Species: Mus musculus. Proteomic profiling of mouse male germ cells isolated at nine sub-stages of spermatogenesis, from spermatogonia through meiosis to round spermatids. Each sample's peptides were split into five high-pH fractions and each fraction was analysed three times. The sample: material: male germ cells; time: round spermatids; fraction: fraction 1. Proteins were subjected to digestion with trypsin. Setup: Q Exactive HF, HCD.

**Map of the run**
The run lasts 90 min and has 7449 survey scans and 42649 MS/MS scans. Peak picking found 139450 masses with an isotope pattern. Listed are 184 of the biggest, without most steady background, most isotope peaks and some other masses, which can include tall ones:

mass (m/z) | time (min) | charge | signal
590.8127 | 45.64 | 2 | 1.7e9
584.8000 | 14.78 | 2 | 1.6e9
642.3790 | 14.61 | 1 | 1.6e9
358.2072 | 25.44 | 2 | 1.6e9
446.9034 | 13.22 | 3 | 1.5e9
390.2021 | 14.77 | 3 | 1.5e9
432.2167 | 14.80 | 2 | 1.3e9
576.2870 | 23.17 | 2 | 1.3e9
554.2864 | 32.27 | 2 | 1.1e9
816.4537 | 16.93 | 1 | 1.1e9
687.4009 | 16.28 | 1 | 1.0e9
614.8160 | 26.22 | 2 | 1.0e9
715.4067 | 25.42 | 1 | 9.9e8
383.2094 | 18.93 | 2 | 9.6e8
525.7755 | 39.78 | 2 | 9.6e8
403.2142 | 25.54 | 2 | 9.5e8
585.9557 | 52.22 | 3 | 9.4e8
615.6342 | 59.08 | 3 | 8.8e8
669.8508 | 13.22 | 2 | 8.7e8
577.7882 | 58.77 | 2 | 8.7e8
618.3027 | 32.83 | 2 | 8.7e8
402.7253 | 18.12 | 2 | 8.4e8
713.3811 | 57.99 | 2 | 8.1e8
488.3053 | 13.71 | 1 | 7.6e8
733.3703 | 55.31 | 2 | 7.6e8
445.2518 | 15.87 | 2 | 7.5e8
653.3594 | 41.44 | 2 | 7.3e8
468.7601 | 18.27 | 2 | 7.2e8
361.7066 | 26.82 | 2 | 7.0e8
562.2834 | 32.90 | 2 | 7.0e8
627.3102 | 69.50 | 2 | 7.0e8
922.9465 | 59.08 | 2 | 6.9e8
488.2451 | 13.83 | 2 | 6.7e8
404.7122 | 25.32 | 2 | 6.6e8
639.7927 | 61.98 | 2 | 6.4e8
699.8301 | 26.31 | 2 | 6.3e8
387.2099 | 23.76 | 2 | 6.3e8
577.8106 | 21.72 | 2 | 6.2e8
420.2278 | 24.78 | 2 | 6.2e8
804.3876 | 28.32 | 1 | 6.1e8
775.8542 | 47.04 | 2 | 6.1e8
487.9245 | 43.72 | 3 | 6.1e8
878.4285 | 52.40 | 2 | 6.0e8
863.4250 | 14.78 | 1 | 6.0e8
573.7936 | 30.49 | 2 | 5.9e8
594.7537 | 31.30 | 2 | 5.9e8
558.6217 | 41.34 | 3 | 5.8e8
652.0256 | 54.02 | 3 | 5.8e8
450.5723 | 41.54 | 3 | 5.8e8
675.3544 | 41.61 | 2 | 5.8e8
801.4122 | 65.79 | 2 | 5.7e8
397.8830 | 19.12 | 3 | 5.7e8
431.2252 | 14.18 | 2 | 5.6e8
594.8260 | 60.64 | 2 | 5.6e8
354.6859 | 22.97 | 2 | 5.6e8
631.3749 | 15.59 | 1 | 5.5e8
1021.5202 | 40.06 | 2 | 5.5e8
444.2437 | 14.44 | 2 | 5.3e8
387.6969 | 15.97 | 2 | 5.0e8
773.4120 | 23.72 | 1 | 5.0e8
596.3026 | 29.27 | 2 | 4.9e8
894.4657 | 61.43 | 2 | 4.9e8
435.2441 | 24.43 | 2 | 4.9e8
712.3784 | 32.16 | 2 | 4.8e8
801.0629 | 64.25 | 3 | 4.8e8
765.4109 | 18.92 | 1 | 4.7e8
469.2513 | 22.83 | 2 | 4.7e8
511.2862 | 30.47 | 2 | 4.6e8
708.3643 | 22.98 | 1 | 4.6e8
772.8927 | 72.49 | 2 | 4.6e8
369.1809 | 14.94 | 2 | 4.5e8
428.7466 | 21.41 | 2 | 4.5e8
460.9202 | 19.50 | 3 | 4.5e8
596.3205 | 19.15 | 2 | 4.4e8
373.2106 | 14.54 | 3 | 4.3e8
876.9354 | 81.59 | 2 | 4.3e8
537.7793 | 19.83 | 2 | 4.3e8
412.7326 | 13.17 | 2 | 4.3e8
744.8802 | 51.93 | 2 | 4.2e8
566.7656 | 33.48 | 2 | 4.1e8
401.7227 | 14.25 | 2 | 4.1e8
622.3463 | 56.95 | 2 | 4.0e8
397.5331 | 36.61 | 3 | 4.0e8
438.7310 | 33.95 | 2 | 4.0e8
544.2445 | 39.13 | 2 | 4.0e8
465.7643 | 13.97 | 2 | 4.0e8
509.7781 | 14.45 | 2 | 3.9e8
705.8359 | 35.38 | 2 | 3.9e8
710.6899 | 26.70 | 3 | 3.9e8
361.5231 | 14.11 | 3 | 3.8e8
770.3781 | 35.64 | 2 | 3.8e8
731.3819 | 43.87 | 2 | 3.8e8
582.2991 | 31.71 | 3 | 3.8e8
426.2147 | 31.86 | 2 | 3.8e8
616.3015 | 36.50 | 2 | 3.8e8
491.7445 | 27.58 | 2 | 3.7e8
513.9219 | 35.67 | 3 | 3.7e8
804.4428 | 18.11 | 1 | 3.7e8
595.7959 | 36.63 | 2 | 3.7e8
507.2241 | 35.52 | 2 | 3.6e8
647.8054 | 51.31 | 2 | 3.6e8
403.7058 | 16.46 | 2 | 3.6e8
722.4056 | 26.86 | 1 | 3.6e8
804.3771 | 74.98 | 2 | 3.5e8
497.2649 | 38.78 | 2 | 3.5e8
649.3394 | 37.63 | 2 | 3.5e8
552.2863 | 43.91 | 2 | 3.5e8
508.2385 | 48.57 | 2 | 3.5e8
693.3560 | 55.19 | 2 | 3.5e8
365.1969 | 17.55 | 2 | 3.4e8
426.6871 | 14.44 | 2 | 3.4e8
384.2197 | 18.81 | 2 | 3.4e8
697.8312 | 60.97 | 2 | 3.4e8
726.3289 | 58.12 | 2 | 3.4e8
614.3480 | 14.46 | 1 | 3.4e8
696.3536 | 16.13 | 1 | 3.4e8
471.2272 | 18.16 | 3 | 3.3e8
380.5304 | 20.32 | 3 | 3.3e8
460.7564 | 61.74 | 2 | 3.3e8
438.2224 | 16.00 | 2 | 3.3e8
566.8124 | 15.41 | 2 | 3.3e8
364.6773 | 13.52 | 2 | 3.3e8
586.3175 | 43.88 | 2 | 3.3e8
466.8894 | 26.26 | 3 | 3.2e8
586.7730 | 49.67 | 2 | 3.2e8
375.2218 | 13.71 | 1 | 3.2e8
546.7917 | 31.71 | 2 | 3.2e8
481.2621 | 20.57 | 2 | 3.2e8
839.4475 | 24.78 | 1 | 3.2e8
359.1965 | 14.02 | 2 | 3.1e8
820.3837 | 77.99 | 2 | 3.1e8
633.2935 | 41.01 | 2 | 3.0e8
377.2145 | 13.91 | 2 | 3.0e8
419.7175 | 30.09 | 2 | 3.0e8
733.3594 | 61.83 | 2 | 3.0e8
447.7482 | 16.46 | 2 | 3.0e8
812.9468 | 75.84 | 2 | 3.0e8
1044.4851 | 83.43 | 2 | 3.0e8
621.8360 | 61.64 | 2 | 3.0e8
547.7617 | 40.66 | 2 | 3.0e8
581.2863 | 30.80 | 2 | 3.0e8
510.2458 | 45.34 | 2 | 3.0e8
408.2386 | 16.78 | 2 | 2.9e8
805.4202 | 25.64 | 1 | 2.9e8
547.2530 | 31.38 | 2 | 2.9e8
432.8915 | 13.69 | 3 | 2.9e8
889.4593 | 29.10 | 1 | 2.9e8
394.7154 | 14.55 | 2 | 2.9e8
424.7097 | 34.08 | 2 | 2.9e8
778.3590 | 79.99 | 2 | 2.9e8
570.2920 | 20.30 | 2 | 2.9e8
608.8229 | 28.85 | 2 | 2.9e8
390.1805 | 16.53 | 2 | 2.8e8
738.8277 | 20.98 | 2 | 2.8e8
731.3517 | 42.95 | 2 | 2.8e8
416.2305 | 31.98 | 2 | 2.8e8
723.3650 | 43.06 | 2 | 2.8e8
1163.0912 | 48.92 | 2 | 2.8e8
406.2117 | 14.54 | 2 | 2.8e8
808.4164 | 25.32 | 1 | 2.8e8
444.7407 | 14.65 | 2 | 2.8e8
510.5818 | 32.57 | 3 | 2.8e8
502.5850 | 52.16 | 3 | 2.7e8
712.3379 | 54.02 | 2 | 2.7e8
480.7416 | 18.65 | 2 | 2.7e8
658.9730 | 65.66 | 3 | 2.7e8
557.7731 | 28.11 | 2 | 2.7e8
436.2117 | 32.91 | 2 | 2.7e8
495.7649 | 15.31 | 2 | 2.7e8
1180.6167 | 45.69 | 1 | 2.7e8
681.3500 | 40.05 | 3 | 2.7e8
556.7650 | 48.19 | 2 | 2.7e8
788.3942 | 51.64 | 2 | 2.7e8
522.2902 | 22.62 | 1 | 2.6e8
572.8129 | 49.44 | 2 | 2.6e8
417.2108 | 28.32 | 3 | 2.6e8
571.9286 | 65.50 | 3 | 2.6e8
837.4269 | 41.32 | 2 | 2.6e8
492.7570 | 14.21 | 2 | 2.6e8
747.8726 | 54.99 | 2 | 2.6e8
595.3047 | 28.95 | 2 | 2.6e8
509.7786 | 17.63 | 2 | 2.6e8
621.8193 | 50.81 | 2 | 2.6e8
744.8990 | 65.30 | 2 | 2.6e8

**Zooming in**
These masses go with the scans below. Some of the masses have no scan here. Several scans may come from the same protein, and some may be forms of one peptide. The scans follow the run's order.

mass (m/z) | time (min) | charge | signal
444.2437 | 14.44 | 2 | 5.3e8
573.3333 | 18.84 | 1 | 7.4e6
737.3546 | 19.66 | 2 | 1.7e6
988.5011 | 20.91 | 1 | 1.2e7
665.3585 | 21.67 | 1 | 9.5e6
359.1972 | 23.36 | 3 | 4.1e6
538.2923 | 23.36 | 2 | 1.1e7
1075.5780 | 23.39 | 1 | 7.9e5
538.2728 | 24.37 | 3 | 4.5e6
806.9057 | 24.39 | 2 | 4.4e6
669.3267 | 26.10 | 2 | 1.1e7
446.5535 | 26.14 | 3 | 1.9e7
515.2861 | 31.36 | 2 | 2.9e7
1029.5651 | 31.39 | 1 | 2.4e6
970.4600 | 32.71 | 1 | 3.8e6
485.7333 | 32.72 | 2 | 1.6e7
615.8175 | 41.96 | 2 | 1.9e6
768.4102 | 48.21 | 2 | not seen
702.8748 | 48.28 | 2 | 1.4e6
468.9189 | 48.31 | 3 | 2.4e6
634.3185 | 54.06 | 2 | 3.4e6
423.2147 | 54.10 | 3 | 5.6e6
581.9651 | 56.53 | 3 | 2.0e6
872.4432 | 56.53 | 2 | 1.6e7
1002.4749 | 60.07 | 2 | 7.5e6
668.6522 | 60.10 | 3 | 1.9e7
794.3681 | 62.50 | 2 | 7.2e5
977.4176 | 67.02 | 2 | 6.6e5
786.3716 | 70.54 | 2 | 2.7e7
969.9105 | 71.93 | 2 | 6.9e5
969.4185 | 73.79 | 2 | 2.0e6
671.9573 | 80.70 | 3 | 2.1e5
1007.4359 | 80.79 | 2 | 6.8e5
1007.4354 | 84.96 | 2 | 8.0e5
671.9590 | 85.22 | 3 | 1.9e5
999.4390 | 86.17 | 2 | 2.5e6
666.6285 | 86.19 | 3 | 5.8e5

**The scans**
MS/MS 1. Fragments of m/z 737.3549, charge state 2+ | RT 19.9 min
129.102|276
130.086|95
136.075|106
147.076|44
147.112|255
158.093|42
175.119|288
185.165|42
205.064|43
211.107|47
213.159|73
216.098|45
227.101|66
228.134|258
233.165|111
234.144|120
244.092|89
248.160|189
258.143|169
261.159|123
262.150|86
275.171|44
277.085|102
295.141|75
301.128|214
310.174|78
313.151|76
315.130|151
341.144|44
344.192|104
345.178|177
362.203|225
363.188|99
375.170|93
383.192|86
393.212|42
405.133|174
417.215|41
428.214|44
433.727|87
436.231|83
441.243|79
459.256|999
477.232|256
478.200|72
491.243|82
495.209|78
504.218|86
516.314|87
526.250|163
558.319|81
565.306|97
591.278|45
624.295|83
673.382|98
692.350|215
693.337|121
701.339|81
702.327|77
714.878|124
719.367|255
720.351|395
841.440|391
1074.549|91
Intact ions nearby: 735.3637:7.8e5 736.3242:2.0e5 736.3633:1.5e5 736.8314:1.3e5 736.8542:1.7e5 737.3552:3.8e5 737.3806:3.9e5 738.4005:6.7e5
Peaks accounted for: {"y1": 147.112, "y2": 275.171, "y3": 362.203, "y4": 459.256, "y5": 558.319, "y8": 841.440, "b2": 228.134, "b3": 375.170, "b4": 504.218, "y1-H2O": 129.102, "y1-NH3": 130.086, "y2-NH3": 258.143, "y3-H2O": 344.192, "y3-NH3": 345.178, "y4-H2O": 441.243, "b2-NH3": 211.107, "PSQ-H2O internal": 295.141, "PSQ internal": 313.151, "QPD internal": 341.144, "PDAV internal": 383.192}
Suggested sequence: VQM[Oxidation]EQPDAVPSQK picked at isotope +1 [99%]
Protein: Tetratricopeptide repeat protein 21B (Ttc21b, Q0HA38)

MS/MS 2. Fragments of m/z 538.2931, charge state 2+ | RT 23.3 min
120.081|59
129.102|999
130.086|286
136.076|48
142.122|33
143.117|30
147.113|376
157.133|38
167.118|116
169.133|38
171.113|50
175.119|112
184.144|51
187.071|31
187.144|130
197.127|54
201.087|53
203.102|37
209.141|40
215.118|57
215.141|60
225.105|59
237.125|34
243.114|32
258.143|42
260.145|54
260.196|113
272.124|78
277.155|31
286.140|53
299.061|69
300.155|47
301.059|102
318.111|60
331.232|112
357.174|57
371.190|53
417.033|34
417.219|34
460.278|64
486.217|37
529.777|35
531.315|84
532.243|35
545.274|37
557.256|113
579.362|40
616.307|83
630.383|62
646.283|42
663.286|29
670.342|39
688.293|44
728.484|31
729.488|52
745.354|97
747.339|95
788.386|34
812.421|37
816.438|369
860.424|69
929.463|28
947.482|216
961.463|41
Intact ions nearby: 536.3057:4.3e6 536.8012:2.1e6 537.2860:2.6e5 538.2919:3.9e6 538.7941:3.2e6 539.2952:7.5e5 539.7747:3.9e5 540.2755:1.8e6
Peaks accounted for: {"y1": 147.113, "y2": 260.196, "y3": 331.232, "y4": 460.278, "y5": 531.315, "y6": 630.383, "y8": 816.438, "y9": 947.482, "b2": 260.145, "b5": 545.274, "b6": 616.307, "b7": 745.354, "b9": 929.463, "y1-H2O": 129.102, "y1-NH3": 130.086, "b2-NH3": 243.114, "prec-NH3^2": 529.777, "AEA internal": 272.124, "GEV internal": 286.140, "EVA internal": 300.155, "MGE internal": 318.111, "GEVA internal": 357.174, "VAEA internal": 371.190}
Suggested sequence: KMGEVAEAIK [99%]
Protein: Tetratricopeptide repeat protein 21B (Ttc21b, Q0HA38)

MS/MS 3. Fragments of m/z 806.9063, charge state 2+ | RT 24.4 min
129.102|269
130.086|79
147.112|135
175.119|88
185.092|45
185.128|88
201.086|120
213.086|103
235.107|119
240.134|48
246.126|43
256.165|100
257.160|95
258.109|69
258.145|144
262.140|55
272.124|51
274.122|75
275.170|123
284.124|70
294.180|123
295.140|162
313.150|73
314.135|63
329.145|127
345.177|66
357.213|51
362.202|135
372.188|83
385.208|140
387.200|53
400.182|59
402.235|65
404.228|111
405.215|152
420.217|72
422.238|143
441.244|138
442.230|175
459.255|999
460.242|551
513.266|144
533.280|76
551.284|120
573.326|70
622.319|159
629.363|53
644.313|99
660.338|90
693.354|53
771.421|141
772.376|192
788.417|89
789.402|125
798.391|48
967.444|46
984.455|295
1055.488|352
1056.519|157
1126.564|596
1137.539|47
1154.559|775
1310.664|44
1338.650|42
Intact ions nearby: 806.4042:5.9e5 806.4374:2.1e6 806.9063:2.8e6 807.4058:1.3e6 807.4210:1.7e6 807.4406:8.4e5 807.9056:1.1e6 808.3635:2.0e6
Peaks accounted for: {"y1": 147.112, "y2": 275.170, "y3": 362.202, "y4": 459.255, "y6": 629.363, "b5": 644.313, "b6": 772.376, "b8": 984.455, "b9": 1055.488, "b10": 1154.559, "b12": 1338.650, "y1-H2O": 129.102, "y1-NH3": 130.086, "y2-H2O": 257.160, "y2-NH3": 258.145, "y3-NH3": 345.177, "y4-H2O": 441.244, "y4-NH3": 442.230, "b10-NH3": 1137.539, "a10": 1126.564, "prec-NH3^2": 798.391, "PS internal": 185.092, "PD internal": 213.086, "EQ internal": 258.109, "PDA internal": 284.124, "PSQ-H2O internal": 295.140, "PSQ internal": 313.150}
Suggested sequence: RVQMEQPDAVPSQK [99%]
Protein: Tetratricopeptide repeat protein 21B (Ttc21b, Q0HA38)

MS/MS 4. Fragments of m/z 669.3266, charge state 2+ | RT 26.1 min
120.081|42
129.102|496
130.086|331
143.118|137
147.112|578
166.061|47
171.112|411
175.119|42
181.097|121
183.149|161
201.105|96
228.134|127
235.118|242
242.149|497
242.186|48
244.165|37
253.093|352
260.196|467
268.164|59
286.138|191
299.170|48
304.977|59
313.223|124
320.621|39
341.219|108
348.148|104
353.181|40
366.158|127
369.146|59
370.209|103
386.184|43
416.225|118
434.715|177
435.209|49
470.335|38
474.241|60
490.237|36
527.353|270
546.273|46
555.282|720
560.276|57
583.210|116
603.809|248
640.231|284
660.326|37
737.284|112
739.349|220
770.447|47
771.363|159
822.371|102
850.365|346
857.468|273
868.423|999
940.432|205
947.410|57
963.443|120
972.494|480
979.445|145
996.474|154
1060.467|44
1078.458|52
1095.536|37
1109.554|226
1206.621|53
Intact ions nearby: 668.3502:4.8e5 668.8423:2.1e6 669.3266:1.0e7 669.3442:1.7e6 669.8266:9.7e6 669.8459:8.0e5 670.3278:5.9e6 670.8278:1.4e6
Peaks accounted for: {"y1": 147.112, "y2": 260.196, "y4": 470.335, "y5": 527.353, "y7": 770.447, "y8": 857.468, "y9": 972.494, "y10": 1109.554, "y10^2": 555.282, "y11^2": 603.809, "b3": 366.158, "b10": 1078.458, "y1-H2O": 129.102, "y1-NH3": 130.086, "y2-H2O": 242.186, "y10-H2O^2": 546.273, "b3-H2O": 348.148, "a2": 201.105, "prec-H2O^2": 660.326, "GPI internal": 268.164}
Suggested sequence: MPHDSNEGPILK [99%]
Protein: Tetratricopeptide repeat protein 21B (Ttc21b, Q0HA38)
Looks chimeric with: VAAVQPPEEGPSR/2 at m/z 668.84, with b2 171.112, y1 175.119, b3 242.149, b4 341.219, y4 416.225, y7 771.363, y9 996.474, y10 1095.536

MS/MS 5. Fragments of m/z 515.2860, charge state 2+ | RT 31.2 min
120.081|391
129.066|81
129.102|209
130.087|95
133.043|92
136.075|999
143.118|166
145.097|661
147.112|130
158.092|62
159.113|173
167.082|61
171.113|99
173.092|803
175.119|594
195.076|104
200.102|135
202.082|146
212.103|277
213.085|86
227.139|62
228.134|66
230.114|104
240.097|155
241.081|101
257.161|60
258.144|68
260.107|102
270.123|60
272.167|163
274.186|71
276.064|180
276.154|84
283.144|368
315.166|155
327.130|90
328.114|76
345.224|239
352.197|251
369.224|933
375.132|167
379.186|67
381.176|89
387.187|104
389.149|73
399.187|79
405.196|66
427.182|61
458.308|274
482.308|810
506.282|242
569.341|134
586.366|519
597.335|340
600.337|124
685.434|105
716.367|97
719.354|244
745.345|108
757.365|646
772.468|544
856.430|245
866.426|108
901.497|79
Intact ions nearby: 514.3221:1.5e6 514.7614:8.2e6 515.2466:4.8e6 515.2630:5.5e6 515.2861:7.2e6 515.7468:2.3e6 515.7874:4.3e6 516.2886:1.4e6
Peaks accounted for: {"y1": 175.119, "y2": 274.186, "y3": 345.224, "y4": 458.308, "y5": 586.366, "y6": 685.434, "y7": 772.468, "y1-NH3": 158.092, "y2-NH3": 257.161, "y5-NH3": 569.341, "b2-H2O": 240.097, "b2-NH3": 241.081, "b3-H2O": 327.130, "b3-NH3": 328.114, "b4-NH3": 427.182, "a2": 230.114, "prec-H2O^2": 506.282, "SVQ internal": 315.166}
Suggested sequence: QESVQLAVR [99%]
Protein: Tetratricopeptide repeat protein 21B (Ttc21b, Q0HA38)
Looks chimeric with: TAVC[Carbamidomethyl]DIPPR/2 at m/z 514.76, with b2 173.092, y3 369.224, y4 482.308, y5 597.335, y6 757.365, y7 856.430

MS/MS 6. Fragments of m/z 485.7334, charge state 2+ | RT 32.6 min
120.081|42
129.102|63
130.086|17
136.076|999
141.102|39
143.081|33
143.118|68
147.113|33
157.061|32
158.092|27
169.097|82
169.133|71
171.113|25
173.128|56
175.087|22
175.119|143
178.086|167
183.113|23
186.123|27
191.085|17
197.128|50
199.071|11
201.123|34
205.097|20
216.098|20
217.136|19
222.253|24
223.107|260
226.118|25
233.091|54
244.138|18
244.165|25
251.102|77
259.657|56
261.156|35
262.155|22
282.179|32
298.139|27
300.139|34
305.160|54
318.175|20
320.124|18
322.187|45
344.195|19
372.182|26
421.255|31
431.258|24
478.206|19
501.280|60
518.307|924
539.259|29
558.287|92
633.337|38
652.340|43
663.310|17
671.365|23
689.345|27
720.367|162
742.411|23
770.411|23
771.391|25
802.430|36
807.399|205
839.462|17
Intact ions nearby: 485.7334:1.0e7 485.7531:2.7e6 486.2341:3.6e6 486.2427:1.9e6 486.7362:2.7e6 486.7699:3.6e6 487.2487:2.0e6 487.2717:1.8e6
Peaks accounted for: {"y1": 175.119, "y2": 322.187, "y3": 421.255, "y4": 518.307, "y4^2": 259.657, "y5": 633.337, "y6": 720.367, "y7": 807.399, "b2": 251.102, "y1-NH3": 158.092, "y2-NH3": 305.160, "y4-NH3": 501.280, "b2-H2O": 233.091, "b3-H2O": 320.124, "a2": 223.107, "PV-CO internal": 169.133, "PV internal": 197.128, "PVF internal": 344.195, "immonium F": 120.081, "immonium Y": 136.076}
Suggested sequence: YSSDPVFR [99%]
Protein: Tetratricopeptide repeat protein 21B (Ttc21b, Q0HA38)
Looks chimeric with: MPALPAENK/2 at m/z 485.75, with y1 147.113, y2 261.156, b3 300.139, y5 558.287, y7 742.411, y8 839.462

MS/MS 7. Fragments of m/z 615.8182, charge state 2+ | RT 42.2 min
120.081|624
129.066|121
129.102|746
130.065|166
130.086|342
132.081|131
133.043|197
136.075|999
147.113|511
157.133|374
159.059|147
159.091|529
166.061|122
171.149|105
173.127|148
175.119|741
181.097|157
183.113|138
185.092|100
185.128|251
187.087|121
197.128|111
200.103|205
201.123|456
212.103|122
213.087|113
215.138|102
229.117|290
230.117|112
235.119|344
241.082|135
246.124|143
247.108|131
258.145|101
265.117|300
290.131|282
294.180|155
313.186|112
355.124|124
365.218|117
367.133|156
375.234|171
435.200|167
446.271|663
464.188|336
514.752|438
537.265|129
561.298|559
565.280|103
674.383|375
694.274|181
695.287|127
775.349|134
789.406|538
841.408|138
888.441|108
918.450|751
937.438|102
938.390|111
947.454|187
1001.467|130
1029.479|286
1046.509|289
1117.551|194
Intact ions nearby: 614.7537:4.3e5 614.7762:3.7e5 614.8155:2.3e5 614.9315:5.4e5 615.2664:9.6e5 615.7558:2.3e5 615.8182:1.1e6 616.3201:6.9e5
Peaks accounted for: {"y1": 175.119, "y3": 375.234, "y4": 446.271, "y5": 561.298, "y6": 674.383, "y7": 789.406, "y8": 918.450, "y9": 1046.509, "y10": 1117.551, "b2": 185.128, "b3": 313.186, "y9-NH3": 1029.479, "y9-H2O^2": 514.752, "a2": 157.133}
Suggested sequence: LAQEDLDASLR [99%]
Protein: Tetratricopeptide repeat protein 21B (Ttc21b, Q0HA38)

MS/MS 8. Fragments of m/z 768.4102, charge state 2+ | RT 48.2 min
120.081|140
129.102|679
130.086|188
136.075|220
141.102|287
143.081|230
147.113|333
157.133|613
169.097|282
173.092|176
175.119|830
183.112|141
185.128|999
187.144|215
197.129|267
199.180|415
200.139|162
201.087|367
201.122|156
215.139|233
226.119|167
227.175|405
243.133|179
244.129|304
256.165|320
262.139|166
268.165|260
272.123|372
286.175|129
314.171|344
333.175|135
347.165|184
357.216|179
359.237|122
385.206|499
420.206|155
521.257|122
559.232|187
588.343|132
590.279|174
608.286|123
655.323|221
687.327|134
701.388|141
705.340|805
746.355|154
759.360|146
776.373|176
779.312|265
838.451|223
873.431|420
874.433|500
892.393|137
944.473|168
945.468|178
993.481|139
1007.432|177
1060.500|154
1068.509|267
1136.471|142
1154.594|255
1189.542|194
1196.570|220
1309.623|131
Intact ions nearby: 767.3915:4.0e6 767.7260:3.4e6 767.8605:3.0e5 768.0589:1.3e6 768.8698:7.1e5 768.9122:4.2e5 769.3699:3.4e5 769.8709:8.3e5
Peaks accounted for: {"y1": 175.119, "y3": 359.237, "y6": 701.388, "y7": 838.451, "y9": 1068.509, "y10": 1196.570, "y11^2": 655.323, "b2": 227.175, "y10-NH3^2": 590.279, "a2": 199.180}
Suggested sequence: LLLQDN[Deamidated]HNVEALR [98%]
Protein: Tetratricopeptide repeat protein 21B (Ttc21b, Q0HA38)

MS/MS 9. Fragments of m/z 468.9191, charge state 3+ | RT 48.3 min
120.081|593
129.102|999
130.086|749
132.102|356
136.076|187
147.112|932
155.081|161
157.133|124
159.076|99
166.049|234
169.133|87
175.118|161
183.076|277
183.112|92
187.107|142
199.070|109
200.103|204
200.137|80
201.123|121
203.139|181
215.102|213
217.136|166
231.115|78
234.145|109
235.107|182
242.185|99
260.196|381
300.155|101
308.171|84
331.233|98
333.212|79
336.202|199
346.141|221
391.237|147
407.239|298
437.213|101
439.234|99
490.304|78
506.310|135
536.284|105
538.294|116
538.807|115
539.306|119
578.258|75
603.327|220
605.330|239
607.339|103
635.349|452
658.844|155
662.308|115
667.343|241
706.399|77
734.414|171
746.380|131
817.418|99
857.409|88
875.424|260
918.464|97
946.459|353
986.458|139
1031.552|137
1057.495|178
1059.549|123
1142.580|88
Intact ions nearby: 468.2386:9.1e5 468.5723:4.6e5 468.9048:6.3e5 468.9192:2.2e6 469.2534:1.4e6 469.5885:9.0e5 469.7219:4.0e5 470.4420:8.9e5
Peaks accounted for: {"y1": 147.112, "y2": 260.196, "y3": 331.233, "y5": 607.339, "y9^2": 538.807, "y10^2": 603.327, "b2": 200.103, "y1-H2O": 129.102, "y1-NH3": 130.086, "y2-H2O": 242.185, "y11-NH3^2": 658.844, "b2-NH3": 183.076, "b9-NH3": 1057.495, "immonium F": 120.081, "y9^2 M+1": 539.306}
Suggested sequence: AQEALREFEAIK [99%]
Protein: Tetratricopeptide repeat protein 21B (Ttc21b, Q0HA38)

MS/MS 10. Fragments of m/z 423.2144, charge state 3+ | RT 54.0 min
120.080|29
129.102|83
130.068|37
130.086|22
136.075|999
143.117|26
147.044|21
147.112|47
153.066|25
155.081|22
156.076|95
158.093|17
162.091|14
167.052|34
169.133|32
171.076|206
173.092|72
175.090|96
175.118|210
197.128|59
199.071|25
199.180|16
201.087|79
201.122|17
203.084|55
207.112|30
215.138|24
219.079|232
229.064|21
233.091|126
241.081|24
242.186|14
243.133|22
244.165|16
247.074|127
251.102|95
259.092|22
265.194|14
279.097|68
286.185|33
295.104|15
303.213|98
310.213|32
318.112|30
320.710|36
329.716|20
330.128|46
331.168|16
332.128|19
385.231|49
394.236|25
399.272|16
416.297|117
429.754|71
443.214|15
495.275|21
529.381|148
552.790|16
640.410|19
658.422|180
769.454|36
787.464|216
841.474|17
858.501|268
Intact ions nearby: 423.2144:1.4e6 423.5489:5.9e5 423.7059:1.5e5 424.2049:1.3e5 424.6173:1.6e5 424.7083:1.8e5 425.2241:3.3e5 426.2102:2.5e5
Peaks accounted for: {"y1": 175.118, "y2": 303.213, "y3": 416.297, "y4": 529.381, "y4^2": 265.194, "y5": 658.422, "y5^2": 329.716, "y6": 787.464, "y6^2": 394.236, "y7": 858.501, "y7^2": 429.754, "y8^2": 495.275, "y9^2": 552.790, "b2": 279.097, "y1-NH3": 158.093, "y2-NH3": 286.185, "y3-NH3": 399.272, "y5-H2O": 640.410, "y5-H2O^2": 320.710, "y6-H2O": 769.454, "y6-H2O^2": 385.231, "y7-NH3": 841.474, "a2": 251.102, "AE-CO internal": 173.092, "MA-CO internal": 175.090, "AE internal": 201.087, "MA internal": 203.084, "EL-CO internal": 215.138, "DM-CO internal": 219.079, "EE-H2O internal": 241.081, "LK internal": 242.186, "EL internal": 243.133, "DM internal": 247.074, "EE internal": 259.092, "DMA internal": 318.112, "AEE internal": 330.128, "MAE internal": 332.128, "AEEL internal": 443.214, "immonium Y": 136.075}
Suggested sequence: YDMAEELLKR [99%]
Protein: Tetratricopeptide repeat protein 21B (Ttc21b, Q0HA38)

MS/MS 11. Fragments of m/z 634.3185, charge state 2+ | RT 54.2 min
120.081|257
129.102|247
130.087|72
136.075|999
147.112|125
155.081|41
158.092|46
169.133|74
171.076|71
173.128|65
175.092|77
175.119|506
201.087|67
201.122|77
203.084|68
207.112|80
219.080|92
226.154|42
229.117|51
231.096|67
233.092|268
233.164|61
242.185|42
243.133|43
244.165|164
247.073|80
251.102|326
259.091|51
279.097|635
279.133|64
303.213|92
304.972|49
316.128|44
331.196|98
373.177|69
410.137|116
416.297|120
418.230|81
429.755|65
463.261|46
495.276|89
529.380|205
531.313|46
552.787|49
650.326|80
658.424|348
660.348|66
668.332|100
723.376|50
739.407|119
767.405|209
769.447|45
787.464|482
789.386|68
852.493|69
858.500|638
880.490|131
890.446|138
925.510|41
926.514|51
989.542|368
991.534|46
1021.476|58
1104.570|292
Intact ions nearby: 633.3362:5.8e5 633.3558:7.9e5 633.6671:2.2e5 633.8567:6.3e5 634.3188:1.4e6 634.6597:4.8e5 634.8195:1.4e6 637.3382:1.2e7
Same neutral mass as scan 10, at another charge and at about the same time. Recurring here: that scan's y3, y4, y5, y6, y7, y7^2, y8^2 and y9^2.
Peaks accounted for: {"y1": 175.119, "y2": 303.213, "y3": 416.297, "y4": 529.380, "y5": 658.424, "y6": 787.464, "y7": 858.500, "y7^2": 429.755, "y8": 989.542, "y8^2": 495.276, "y9": 1104.570, "y9^2": 552.787, "b2": 279.097, "b3": 410.137, "y1-NH3": 158.092, "a2": 251.102, "AE internal": 201.087, "MA internal": 203.084, "DM-CO internal": 219.080, "EE-CO internal": 231.096, "LK internal": 242.185, "EL internal": 243.133, "DM internal": 247.073, "EE internal": 259.091, "immonium Y": 136.075}
Suggested sequence: YDMAEELLKR [99%]
Protein: Tetratricopeptide repeat protein 21B (Ttc21b, Q0HA38)
Looks chimeric with: SERPPTVLMTEELSSPK/3 at m/z 634.32, with y1 147.112, y2 244.165, y3 331.196, y4 418.230, y5 531.313, b6 668.332, b7 767.405, b8 880.490, y8 890.446

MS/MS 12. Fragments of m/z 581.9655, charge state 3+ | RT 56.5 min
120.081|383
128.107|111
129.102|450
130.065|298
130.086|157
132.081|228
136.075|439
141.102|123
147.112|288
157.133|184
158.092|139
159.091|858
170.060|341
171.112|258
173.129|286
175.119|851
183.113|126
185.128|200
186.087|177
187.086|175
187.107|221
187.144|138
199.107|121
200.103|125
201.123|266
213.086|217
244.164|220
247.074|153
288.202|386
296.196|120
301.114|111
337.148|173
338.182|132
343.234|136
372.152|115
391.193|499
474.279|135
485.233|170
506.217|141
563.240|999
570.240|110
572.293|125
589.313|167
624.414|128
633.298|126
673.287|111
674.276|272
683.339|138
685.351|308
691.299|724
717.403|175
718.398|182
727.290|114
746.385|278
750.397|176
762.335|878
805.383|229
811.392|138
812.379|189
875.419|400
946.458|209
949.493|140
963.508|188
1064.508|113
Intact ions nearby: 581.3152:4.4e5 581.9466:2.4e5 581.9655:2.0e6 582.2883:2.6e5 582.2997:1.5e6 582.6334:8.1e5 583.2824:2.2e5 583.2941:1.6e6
Peaks accounted for: {"y1": 175.119, "y3": 391.193, "y4": 506.217, "y5": 563.240, "y6": 691.299, "y7": 762.335, "y8": 875.419, "y9": 946.458, "b2": 201.123, "b7": 685.351, "y1-NH3": 158.092, "y6-H2O": 673.287, "y6-NH3": 674.276, "y6-H2O^2": 337.148, "b2-H2O": 183.113, "b3-H2O": 296.196, "a2": 173.129, "NAD internal": 301.114, "ANAD internal": 372.152}
Suggested sequence: VTIANADLALAQGDTDR [99%]
Protein: Tetratricopeptide repeat protein 21B (Ttc21b, Q0HA38)

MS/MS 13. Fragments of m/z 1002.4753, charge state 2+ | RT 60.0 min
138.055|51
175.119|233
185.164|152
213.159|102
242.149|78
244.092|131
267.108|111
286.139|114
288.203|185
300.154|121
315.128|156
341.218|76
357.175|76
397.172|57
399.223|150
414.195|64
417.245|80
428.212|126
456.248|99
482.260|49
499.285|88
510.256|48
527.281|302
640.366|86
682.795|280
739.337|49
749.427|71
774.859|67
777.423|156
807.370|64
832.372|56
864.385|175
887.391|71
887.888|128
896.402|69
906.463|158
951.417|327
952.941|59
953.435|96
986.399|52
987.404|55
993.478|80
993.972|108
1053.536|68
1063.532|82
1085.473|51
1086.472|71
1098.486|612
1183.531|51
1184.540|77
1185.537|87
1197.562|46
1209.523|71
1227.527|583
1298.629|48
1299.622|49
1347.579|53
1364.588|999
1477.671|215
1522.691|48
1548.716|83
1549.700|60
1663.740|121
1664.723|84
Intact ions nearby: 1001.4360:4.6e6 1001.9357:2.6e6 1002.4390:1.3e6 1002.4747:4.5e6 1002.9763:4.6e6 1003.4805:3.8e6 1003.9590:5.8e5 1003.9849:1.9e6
Peaks accounted for: {"y1": 175.119, "y2": 288.203, "y3": 417.245, "y6": 807.370, "y7": 864.385, "y8": 951.417, "y9": 1098.486, "y10": 1227.527, "y11": 1364.588, "y11^2": 682.795, "y12": 1477.671, "y12^2": 739.337, "y13": 1548.716, "y13^2": 774.859, "y14": 1663.740, "y14^2": 832.372, "y15^2": 896.402, "y16^2": 952.941, "b2": 213.159, "b3": 341.218, "b4": 456.248, "b5": 527.281, "b6": 640.366, "b7": 777.423, "b8": 906.463, "b9": 1053.536, "b12": 1298.629, "y10-H2O": 1209.523, "y15-H2O^2": 887.391, "y15-NH3^2": 887.888, "b5-NH3": 510.256, "a2": 185.164, "a5": 499.285, "a7": 749.427, "prec-H2O^2": 993.478, "prec-NH3^2": 993.972, "LQ internal": 242.149, "QD internal": 244.092, "HE internal": 267.108, "DAI internal": 300.154, "QDA internal": 315.128, "LQD internal": 357.175, "LQDA internal": 428.212, "y16^2 M+1": 953.435, "b12 M+1": 1299.622}
Suggested sequence: VLQDAIHEFSGTC[Carbamidomethyl]EELR [99%]
Protein: Tetratricopeptide repeat protein 21B (Ttc21b, Q0HA38)

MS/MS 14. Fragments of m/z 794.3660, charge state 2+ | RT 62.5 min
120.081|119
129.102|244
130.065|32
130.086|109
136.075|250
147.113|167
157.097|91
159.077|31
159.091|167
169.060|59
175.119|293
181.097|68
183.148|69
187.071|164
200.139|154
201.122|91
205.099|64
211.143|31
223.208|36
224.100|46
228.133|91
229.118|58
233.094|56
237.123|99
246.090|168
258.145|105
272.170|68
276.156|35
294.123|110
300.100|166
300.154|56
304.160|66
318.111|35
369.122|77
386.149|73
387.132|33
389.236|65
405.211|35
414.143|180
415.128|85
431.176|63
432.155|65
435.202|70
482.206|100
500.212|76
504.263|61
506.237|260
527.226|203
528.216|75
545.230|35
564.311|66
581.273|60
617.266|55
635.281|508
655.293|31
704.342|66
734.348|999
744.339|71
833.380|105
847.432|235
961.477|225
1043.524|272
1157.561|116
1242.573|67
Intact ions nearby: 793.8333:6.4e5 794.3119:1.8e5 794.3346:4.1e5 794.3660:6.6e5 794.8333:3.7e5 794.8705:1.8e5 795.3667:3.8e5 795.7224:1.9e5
Peaks accounted for: {"y1": 147.113, "y2": 276.156, "y3": 389.236, "y4": 504.263, "y6": 704.342, "y7": 833.380, "y9": 1043.524, "y10": 1157.561, "b3": 431.176, "y1-H2O": 129.102, "y1-NH3": 130.086, "y2-H2O": 258.145, "b2-CH4SO": 181.097, "immonium W": 159.091}
Suggested sequence: M[Oxidation]PWNPIEAEDLEK [99%]
Protein: Tetratricopeptide repeat protein 21B (Ttc21b, Q0HA38)

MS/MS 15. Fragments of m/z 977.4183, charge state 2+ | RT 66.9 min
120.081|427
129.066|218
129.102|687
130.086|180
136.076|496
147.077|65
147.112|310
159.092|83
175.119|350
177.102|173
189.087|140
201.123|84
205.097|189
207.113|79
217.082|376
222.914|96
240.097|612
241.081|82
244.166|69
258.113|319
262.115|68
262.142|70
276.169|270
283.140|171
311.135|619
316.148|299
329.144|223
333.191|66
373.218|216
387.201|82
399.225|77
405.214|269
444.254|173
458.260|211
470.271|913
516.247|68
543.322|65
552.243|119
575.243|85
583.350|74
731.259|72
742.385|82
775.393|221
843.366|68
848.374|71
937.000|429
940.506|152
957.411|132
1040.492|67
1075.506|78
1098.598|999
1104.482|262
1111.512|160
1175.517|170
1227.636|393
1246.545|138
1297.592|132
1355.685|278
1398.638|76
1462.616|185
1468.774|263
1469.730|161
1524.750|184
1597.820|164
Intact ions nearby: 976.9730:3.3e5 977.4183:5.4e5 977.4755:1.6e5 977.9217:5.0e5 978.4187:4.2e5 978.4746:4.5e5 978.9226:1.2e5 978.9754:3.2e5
Peaks accounted for: {"y1": 147.112, "y2": 333.191, "y6": 843.366, "y7": 957.411, "y8": 1104.482, "y9": 1175.517, "y10": 1246.545, "y12": 1462.616, "b2": 258.113, "b3": 329.144, "y1-H2O": 129.102, "y1-NH3": 130.086, "y3-NH3": 387.201, "y9-CH4SO": 1111.512, "b2-H2O": 240.097, "b2-NH3": 241.081, "b3-H2O": 311.135, "b5-H2O": 575.243, "immonium F": 120.081, "immonium Y": 136.076, "immonium W": 159.092}
Suggested sequence: EQAYTDAAFNYEM[Oxidation]AWK [99%]
Protein: Tetratricopeptide repeat protein 21B (Ttc21b, Q0HA38)

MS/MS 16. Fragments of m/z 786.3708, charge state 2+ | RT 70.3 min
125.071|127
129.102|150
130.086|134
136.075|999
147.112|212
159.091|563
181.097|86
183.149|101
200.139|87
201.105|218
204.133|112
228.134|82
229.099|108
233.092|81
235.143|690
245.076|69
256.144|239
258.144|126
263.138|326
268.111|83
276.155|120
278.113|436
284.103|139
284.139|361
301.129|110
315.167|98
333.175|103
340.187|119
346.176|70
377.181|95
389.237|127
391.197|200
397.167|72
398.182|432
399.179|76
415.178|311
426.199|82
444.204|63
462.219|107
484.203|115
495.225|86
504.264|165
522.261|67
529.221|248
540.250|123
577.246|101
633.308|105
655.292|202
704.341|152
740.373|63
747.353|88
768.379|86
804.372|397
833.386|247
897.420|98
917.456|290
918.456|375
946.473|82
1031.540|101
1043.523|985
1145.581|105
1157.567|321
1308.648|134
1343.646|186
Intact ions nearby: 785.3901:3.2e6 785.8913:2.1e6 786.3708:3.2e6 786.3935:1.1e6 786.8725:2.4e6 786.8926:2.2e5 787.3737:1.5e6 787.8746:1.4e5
Compared with scan 14, this peptide measures about 15.99 Da lighter. The peaks in common include that scan's y1, y2, y3, y4, y6, y7, y9 and y10. Moved by the same mass: that scan's b3 to 415.178.
Peaks accounted for: {"y1": 147.112, "y2": 276.155, "y3": 389.237, "y4": 504.264, "y5": 633.308, "y6": 704.341, "y7": 833.386, "y8": 946.473, "y9": 1043.523, "y9^2": 522.261, "y10": 1157.567, "y11": 1343.646, "b2": 229.099, "b3": 415.178, "b4": 529.221, "y1-H2O": 129.102, "y1-NH3": 130.086, "y2-H2O": 258.144, "b3-H2O": 397.167, "a2": 201.105, "PIE internal": 340.187, "PWN internal": 398.182, "PIEAED internal": 655.292, "immonium W": 159.091}
Suggested sequence: MPWNPIEAEDLEK [99%]
Protein: Tetratricopeptide repeat protein 21B (Ttc21b, Q0HA38)

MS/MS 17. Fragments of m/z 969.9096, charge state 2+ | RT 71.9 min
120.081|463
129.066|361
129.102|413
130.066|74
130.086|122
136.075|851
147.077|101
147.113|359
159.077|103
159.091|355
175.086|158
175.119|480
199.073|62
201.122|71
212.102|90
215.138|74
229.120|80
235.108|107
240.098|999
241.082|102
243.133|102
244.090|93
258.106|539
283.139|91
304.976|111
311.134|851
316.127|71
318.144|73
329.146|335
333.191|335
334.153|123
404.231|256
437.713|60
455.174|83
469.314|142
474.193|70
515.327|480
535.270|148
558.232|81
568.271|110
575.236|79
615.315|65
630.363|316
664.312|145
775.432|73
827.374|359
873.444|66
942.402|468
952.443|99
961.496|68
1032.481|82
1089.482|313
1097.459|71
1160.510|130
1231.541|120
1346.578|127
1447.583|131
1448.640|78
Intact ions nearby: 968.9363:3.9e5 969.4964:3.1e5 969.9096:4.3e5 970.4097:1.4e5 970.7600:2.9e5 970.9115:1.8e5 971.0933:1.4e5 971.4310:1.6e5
Relative to scan 15, the neutral mass is about 15.02 Da lighter. Shared peaks include that scan's b2, b3, y1 and y2. Moved by the same mass: that scan's y7 to 942.402, y9 to 1160.510, y10 to 1231.541.
Peaks accounted for: {"y1": 147.113, "y2": 333.191, "y3": 404.231, "y4": 535.270, "y5": 664.312, "y6": 827.374, "y7": 942.402, "y9": 1160.510, "y10": 1231.541, "y11": 1346.578, "b2": 258.106, "b3": 329.146, "y1-H2O": 129.102, "y1-NH3": 130.086, "b2-H2O": 240.098, "b2-NH3": 241.082, "b3-H2O": 311.134, "b4-H2O": 474.193, "AY internal": 235.108, "immonium F": 120.081, "immonium Y": 136.075, "immonium W": 159.091}
Suggested sequence: EQAYTDAAFN[Deamidated]YEMAWK [99%]
Protein: Tetratricopeptide repeat protein 21B (Ttc21b, Q0HA38)

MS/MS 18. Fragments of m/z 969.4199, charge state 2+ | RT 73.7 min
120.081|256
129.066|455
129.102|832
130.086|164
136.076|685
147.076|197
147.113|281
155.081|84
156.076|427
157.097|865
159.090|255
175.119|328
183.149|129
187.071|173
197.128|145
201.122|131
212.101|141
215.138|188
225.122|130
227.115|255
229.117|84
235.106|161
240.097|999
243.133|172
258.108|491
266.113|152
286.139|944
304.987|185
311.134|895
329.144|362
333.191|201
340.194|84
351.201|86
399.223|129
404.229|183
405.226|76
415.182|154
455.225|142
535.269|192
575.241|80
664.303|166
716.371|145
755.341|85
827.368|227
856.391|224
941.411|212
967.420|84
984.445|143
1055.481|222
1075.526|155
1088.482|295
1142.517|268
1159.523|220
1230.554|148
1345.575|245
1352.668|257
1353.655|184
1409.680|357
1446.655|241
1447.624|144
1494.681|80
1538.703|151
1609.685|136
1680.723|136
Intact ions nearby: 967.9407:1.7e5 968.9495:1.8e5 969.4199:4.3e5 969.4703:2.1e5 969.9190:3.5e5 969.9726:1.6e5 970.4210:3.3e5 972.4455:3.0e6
Against scan 17, this peptide measures about 0.98 Da lighter. Shared peaks include scan 17's b2, b3, y1, y2, y3, y4, y5 and y6. Shifted by that mass: that scan's y7 to 941.411, y9 to 1159.523, y10 to 1230.554, y11 to 1345.575.
Peaks accounted for: {"y1": 147.113, "y2": 333.191, "y3": 404.229, "y4": 535.269, "y5": 664.303, "y6": 827.368, "y7": 941.411, "y8": 1088.482, "y9": 1159.523, "y10": 1230.554, "y11": 1345.575, "y12": 1446.655, "y13": 1609.685, "y14": 1680.723, "b2": 258.108, "b3": 329.144, "y1-H2O": 129.102, "y1-NH3": 130.086, "y9-NH3": 1142.517, "b2-H2O": 240.097, "b3-H2O": 311.134, "b5-H2O": 575.241, "DA internal": 187.071, "AY internal": 235.106, "immonium F": 120.081, "immonium Y": 136.076, "immonium W": 159.090}
Suggested sequence: EQAYTDAAFNYEMAWK [99%]
Protein: Tetratricopeptide repeat protein 21B (Ttc21b, Q0HA38)

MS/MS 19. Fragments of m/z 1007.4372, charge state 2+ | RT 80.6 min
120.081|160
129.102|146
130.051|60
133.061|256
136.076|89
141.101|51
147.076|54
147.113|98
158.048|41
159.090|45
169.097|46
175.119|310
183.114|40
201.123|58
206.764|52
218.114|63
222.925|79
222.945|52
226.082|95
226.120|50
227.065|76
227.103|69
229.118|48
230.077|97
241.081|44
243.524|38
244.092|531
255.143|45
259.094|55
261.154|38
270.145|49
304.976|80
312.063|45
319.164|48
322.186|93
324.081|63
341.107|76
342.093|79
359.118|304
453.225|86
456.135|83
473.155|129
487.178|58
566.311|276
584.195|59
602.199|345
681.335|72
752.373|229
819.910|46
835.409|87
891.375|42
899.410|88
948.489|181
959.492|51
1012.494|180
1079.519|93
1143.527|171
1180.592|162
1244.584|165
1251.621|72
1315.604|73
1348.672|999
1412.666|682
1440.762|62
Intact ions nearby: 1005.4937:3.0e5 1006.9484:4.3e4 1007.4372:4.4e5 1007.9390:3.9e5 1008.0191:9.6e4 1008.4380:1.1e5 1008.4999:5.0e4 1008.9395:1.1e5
Peaks accounted for: {"y1": 175.119, "y2": 322.186, "y3": 453.225, "y4": 566.311, "y5": 681.335, "y6": 752.373, "y7": 899.410, "y8": 1012.494, "y9": 1143.527, "y10": 1244.584, "y11": 1315.604, "y12": 1412.666, "b2": 244.092, "b3": 359.118, "b4": 473.155, "b5": 602.199, "y7-CH4SO": 835.409, "y8-CH4SO": 948.489, "y11-CH4SO": 1251.621, "y12-CH4SO": 1348.672, "b2-H2O": 226.082, "b2-NH3": 227.065, "b3-H2O": 341.107, "b3-NH3": 342.093, "b4-NH3": 456.135, "b5-H2O": 584.195, "PA-CO internal": 141.101, "PA internal": 169.097, "DL-CO internal": 201.123, "EP internal": 227.103, "DL internal": 229.118, "DN internal": 230.077, "PAT internal": 270.145, "QDNE internal": 487.178, "immonium F": 120.081}
Suggested sequence: DQDNEPATMLM[Oxidation]ADLMFR [99%]
Protein: Tetratricopeptide repeat protein 21B (Ttc21b, Q0HA38)

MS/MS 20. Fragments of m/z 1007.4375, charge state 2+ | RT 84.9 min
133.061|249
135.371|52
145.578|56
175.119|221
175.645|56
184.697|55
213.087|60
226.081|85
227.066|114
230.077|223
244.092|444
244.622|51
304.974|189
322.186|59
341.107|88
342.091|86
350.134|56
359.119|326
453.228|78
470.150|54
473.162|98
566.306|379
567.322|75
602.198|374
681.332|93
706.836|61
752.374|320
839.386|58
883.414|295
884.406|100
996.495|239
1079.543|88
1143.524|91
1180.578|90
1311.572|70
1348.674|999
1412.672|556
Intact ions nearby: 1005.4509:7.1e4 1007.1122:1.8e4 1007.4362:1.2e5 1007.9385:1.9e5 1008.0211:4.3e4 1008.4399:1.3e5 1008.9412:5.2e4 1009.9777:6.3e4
Same precursor as scan 19, but 4 min later. A modification may sit on another residue here, which would move the fragments between the two sites. The peaks in common include scan 19's y1, y2, y3, y4, y5, y6, y9 and y12.
Peaks accounted for: {"y1": 175.119, "y2": 322.186, "y3": 453.228, "y4": 566.306, "y5": 681.332, "y6": 752.374, "y7": 883.414, "y8": 996.495, "y9": 1143.524, "y12": 1412.672, "y12^2": 706.836, "b2": 244.092, "b3": 359.119, "b4": 473.162, "b5": 602.198, "y10-CH4SO": 1180.578, "y12-CH4SO": 1348.674, "b2-H2O": 226.081, "b2-NH3": 227.066, "b3-H2O": 341.107, "b3-NH3": 342.091, "DN internal": 230.077}
Suggested sequence: DQDNEPATM[Oxidation]LMADLMFR [99%]
Protein: Tetratricopeptide repeat protein 21B (Ttc21b, Q0HA38)

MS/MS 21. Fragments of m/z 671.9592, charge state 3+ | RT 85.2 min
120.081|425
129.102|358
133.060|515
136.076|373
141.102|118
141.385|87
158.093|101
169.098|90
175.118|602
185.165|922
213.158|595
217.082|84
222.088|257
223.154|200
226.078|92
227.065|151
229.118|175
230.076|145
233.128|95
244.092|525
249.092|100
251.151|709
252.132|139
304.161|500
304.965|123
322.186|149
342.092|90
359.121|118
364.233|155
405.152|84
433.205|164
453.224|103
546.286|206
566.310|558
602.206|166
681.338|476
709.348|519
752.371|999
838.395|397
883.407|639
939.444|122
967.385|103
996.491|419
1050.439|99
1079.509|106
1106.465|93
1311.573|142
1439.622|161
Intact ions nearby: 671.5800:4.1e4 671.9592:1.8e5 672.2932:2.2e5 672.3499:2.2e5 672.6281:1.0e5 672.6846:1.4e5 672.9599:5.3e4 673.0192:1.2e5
The same neutral mass as scan 19, in a different charge state, but 5 min later. A modification may sit on another residue here, which would move the fragments between the two sites. Recurring here: that scan's b3, b5, y1, y2, y3, y4, y5 and y6.
Peaks accounted for: {"y1": 175.118, "y2": 322.186, "y3": 453.224, "y4": 566.310, "y5": 681.338, "y6": 752.371, "y7": 883.407, "y8": 996.491, "b2": 244.092, "b3": 359.121, "b5": 602.206, "y1-NH3": 158.093, "y7-H2O^2": 433.205, "b2-H2O": 226.078, "b2-NH3": 227.065, "b3-NH3": 342.092, "PA-CO internal": 141.102, "PA internal": 169.098, "DL internal": 229.118, "DN internal": 230.076, "immonium F": 120.081}
Suggested sequence: DQDNEPATM[Oxidation]LMADLMFR [99%]
Protein: Tetratricopeptide repeat protein 21B (Ttc21b, Q0HA38)

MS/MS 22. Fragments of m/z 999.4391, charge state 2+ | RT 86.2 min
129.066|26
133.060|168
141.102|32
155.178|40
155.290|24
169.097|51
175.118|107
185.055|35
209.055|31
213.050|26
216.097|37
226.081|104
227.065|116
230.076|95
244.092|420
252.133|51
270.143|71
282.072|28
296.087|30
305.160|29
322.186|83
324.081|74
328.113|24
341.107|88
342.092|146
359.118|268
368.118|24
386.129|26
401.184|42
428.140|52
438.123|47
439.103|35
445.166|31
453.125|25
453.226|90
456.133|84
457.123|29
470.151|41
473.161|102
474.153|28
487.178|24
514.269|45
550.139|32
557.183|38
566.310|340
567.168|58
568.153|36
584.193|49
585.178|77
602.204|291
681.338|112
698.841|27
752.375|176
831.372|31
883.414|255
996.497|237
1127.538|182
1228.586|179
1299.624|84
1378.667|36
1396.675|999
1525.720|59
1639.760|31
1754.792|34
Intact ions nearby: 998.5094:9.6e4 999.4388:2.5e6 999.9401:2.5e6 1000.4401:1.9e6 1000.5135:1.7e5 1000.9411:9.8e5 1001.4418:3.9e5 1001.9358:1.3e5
Relative to scan 21, this peptide measures about 15.99 Da lighter. Shared peaks include scan 21's y1, y2, y3, y4, y5, y6, y7 and y8.
Peaks accounted for: {"y1": 175.118, "y2": 322.186, "y3": 453.226, "y4": 566.310, "y5": 681.338, "y6": 752.375, "y7": 883.414, "y8": 996.497, "y9": 1127.538, "y10": 1228.586, "y11": 1299.624, "y12": 1396.675, "y12^2": 698.841, "y13": 1525.720, "y14": 1639.760, "y15": 1754.792, "b2": 244.092, "b3": 359.118, "b4": 473.161, "b5": 602.204, "y2-NH3": 305.160, "y12-H2O": 1378.667, "b2-H2O": 226.081, "b2-NH3": 227.065, "b3-H2O": 341.107, "b3-NH3": 342.092, "b4-NH3": 456.133, "b5-H2O": 584.193, "b5-NH3": 585.178, "a2": 216.097, "a4": 445.166, "PA-CO internal": 141.102, "PA internal": 169.097, "DN internal": 230.076, "PAT-H2O internal": 252.133, "PAT internal": 270.143, "PATM internal": 401.184, "QDNE internal": 487.178, "PATML internal": 514.269}
Suggested sequence: DQDNEPATMLMADLMFR [99%]
Protein: Tetratricopeptide repeat protein 21B (Ttc21b, Q0HA38)

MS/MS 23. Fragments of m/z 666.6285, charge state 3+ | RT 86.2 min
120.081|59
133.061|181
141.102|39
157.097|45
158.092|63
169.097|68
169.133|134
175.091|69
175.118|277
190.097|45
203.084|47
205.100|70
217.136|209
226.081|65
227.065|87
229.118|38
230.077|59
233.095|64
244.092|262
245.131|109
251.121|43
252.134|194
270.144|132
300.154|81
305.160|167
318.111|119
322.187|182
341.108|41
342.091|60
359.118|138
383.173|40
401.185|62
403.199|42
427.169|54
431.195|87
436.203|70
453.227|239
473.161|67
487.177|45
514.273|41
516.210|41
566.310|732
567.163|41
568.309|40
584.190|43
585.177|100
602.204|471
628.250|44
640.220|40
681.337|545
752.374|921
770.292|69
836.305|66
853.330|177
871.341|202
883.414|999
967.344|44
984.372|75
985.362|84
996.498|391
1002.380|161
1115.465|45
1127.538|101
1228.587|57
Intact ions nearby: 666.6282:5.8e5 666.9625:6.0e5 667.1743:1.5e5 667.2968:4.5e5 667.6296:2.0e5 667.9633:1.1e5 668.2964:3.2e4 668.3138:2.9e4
The same neutral mass as scan 22, at another charge and at about the same time. The peaks in common include scan 22's y3, y4, y5, y6, y7, y8, y9 and y10.
Peaks accounted for: {"y1": 175.118, "y2": 322.187, "y3": 453.227, "y4": 566.310, "y5": 681.337, "y6": 752.374, "y7": 883.414, "y8": 996.498, "y9": 1127.538, "y10": 1228.587, "b2": 244.092, "b3": 359.118, "b4": 473.161, "b5": 602.204, "b7": 770.292, "b8": 871.341, "b9": 1002.380, "b10": 1115.465, "y1-NH3": 158.092, "y2-NH3": 305.160, "y3-NH3": 436.203, "b2-H2O": 226.081, "b2-NH3": 227.065, "b3-H2O": 341.108, "b3-NH3": 342.091, "b5-H2O": 584.190, "b5-NH3": 585.177, "b8-H2O": 853.330, "b9-H2O": 984.372, "b9-NH3": 985.362, "PA-CO internal": 141.102, "PA internal": 169.097, "MA-CO internal": 175.091, "MA internal": 203.084, "TM-CO internal": 205.100, "ML-CO internal": 217.136, "DL internal": 229.118, "DN internal": 230.077, "TM internal": 233.095, "ML internal": 245.131, "PAT-H2O internal": 252.134, "PAT internal": 270.144, "ADL internal": 300.154, "MAD internal": 318.111, "PATM internal": 401.185, "LMAD internal": 431.195, "QDNE internal": 487.177, "immonium F": 120.081}
Suggested sequence: DQDNEPATMLMADLMFR [99%]
Protein: Tetratricopeptide repeat protein 21B (Ttc21b, Q0HA38)

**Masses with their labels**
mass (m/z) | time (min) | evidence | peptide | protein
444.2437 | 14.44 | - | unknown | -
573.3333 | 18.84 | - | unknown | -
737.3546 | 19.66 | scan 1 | VQM[Oxidation]EQPDAVPSQK picked at isotope +1 | Ttc21b
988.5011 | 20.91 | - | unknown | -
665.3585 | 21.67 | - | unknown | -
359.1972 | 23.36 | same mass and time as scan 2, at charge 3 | KMGEVAEAIK | Ttc21b
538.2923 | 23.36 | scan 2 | KMGEVAEAIK | Ttc21b
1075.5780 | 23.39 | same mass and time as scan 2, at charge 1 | KMGEVAEAIK | Ttc21b
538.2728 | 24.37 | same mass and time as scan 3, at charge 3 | RVQMEQPDAVPSQK | Ttc21b
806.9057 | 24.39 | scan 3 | RVQMEQPDAVPSQK | Ttc21b
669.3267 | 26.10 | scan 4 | MPHDSNEGPILK | Ttc21b
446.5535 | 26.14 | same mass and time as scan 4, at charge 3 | MPHDSNEGPILK | Ttc21b
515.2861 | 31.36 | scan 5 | QESVQLAVR | Ttc21b
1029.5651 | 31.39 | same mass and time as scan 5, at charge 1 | QESVQLAVR | Ttc21b
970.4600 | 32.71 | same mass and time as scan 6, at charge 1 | YSSDPVFR | Ttc21b
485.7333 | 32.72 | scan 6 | YSSDPVFR | Ttc21b
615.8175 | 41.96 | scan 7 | LAQEDLDASLR | Ttc21b
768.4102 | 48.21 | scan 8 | LLLQDN[Deamidated]HNVEALR | Ttc21b
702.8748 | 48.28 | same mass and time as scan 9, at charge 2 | AQEALREFEAIK | Ttc21b
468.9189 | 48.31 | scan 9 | AQEALREFEAIK | Ttc21b
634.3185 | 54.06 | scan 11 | YDMAEELLKR | Ttc21b
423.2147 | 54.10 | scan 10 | YDMAEELLKR | Ttc21b
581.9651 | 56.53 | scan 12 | VTIANADLALAQGDTDR | Ttc21b
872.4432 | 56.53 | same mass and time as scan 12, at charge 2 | VTIANADLALAQGDTDR | Ttc21b
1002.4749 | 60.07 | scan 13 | VLQDAIHEFSGTC[Carbamidomethyl]EELR | Ttc21b
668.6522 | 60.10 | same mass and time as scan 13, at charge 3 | VLQDAIHEFSGTC[Carbamidomethyl]EELR | Ttc21b
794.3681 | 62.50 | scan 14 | M[Oxidation]PWNPIEAEDLEK | Ttc21b
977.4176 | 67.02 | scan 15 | EQAYTDAAFNYEM[Oxidation]AWK | Ttc21b
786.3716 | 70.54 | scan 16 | MPWNPIEAEDLEK | Ttc21b
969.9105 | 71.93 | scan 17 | EQAYTDAAFN[Deamidated]YEMAWK | Ttc21b
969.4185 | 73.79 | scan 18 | EQAYTDAAFNYEMAWK | Ttc21b
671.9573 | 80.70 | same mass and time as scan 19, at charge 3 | DQDNEPATMLM[Oxidation]ADLMFR | Ttc21b
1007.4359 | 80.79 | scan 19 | DQDNEPATMLM[Oxidation]ADLMFR | Ttc21b
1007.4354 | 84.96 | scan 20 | DQDNEPATM[Oxidation]LMADLMFR | Ttc21b
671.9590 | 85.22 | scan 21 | DQDNEPATM[Oxidation]LMADLMFR | Ttc21b
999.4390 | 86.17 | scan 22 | DQDNEPATMLMADLMFR | Ttc21b
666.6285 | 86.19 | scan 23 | DQDNEPATMLMADLMFR | Ttc21b

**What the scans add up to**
- Scans 1, 2, 3, 4, 5, 6, 7, 8, 9, 10, 11, 12, 13, 14, 15, 16, 17, 18, 19, 20, 21, 22 and 23: 15 peptides of Tetratricopeptide repeat protein 21B (Ttc21b, Q0HA38). These scans cover residues 33-40, 53-64, 137-148, 238-250, 575-584, 638-671, 866-879, 928-938, 947-963, 1093-1101, 1185-1197, 1212-1221 and 1243-1258 of its 1315 residues.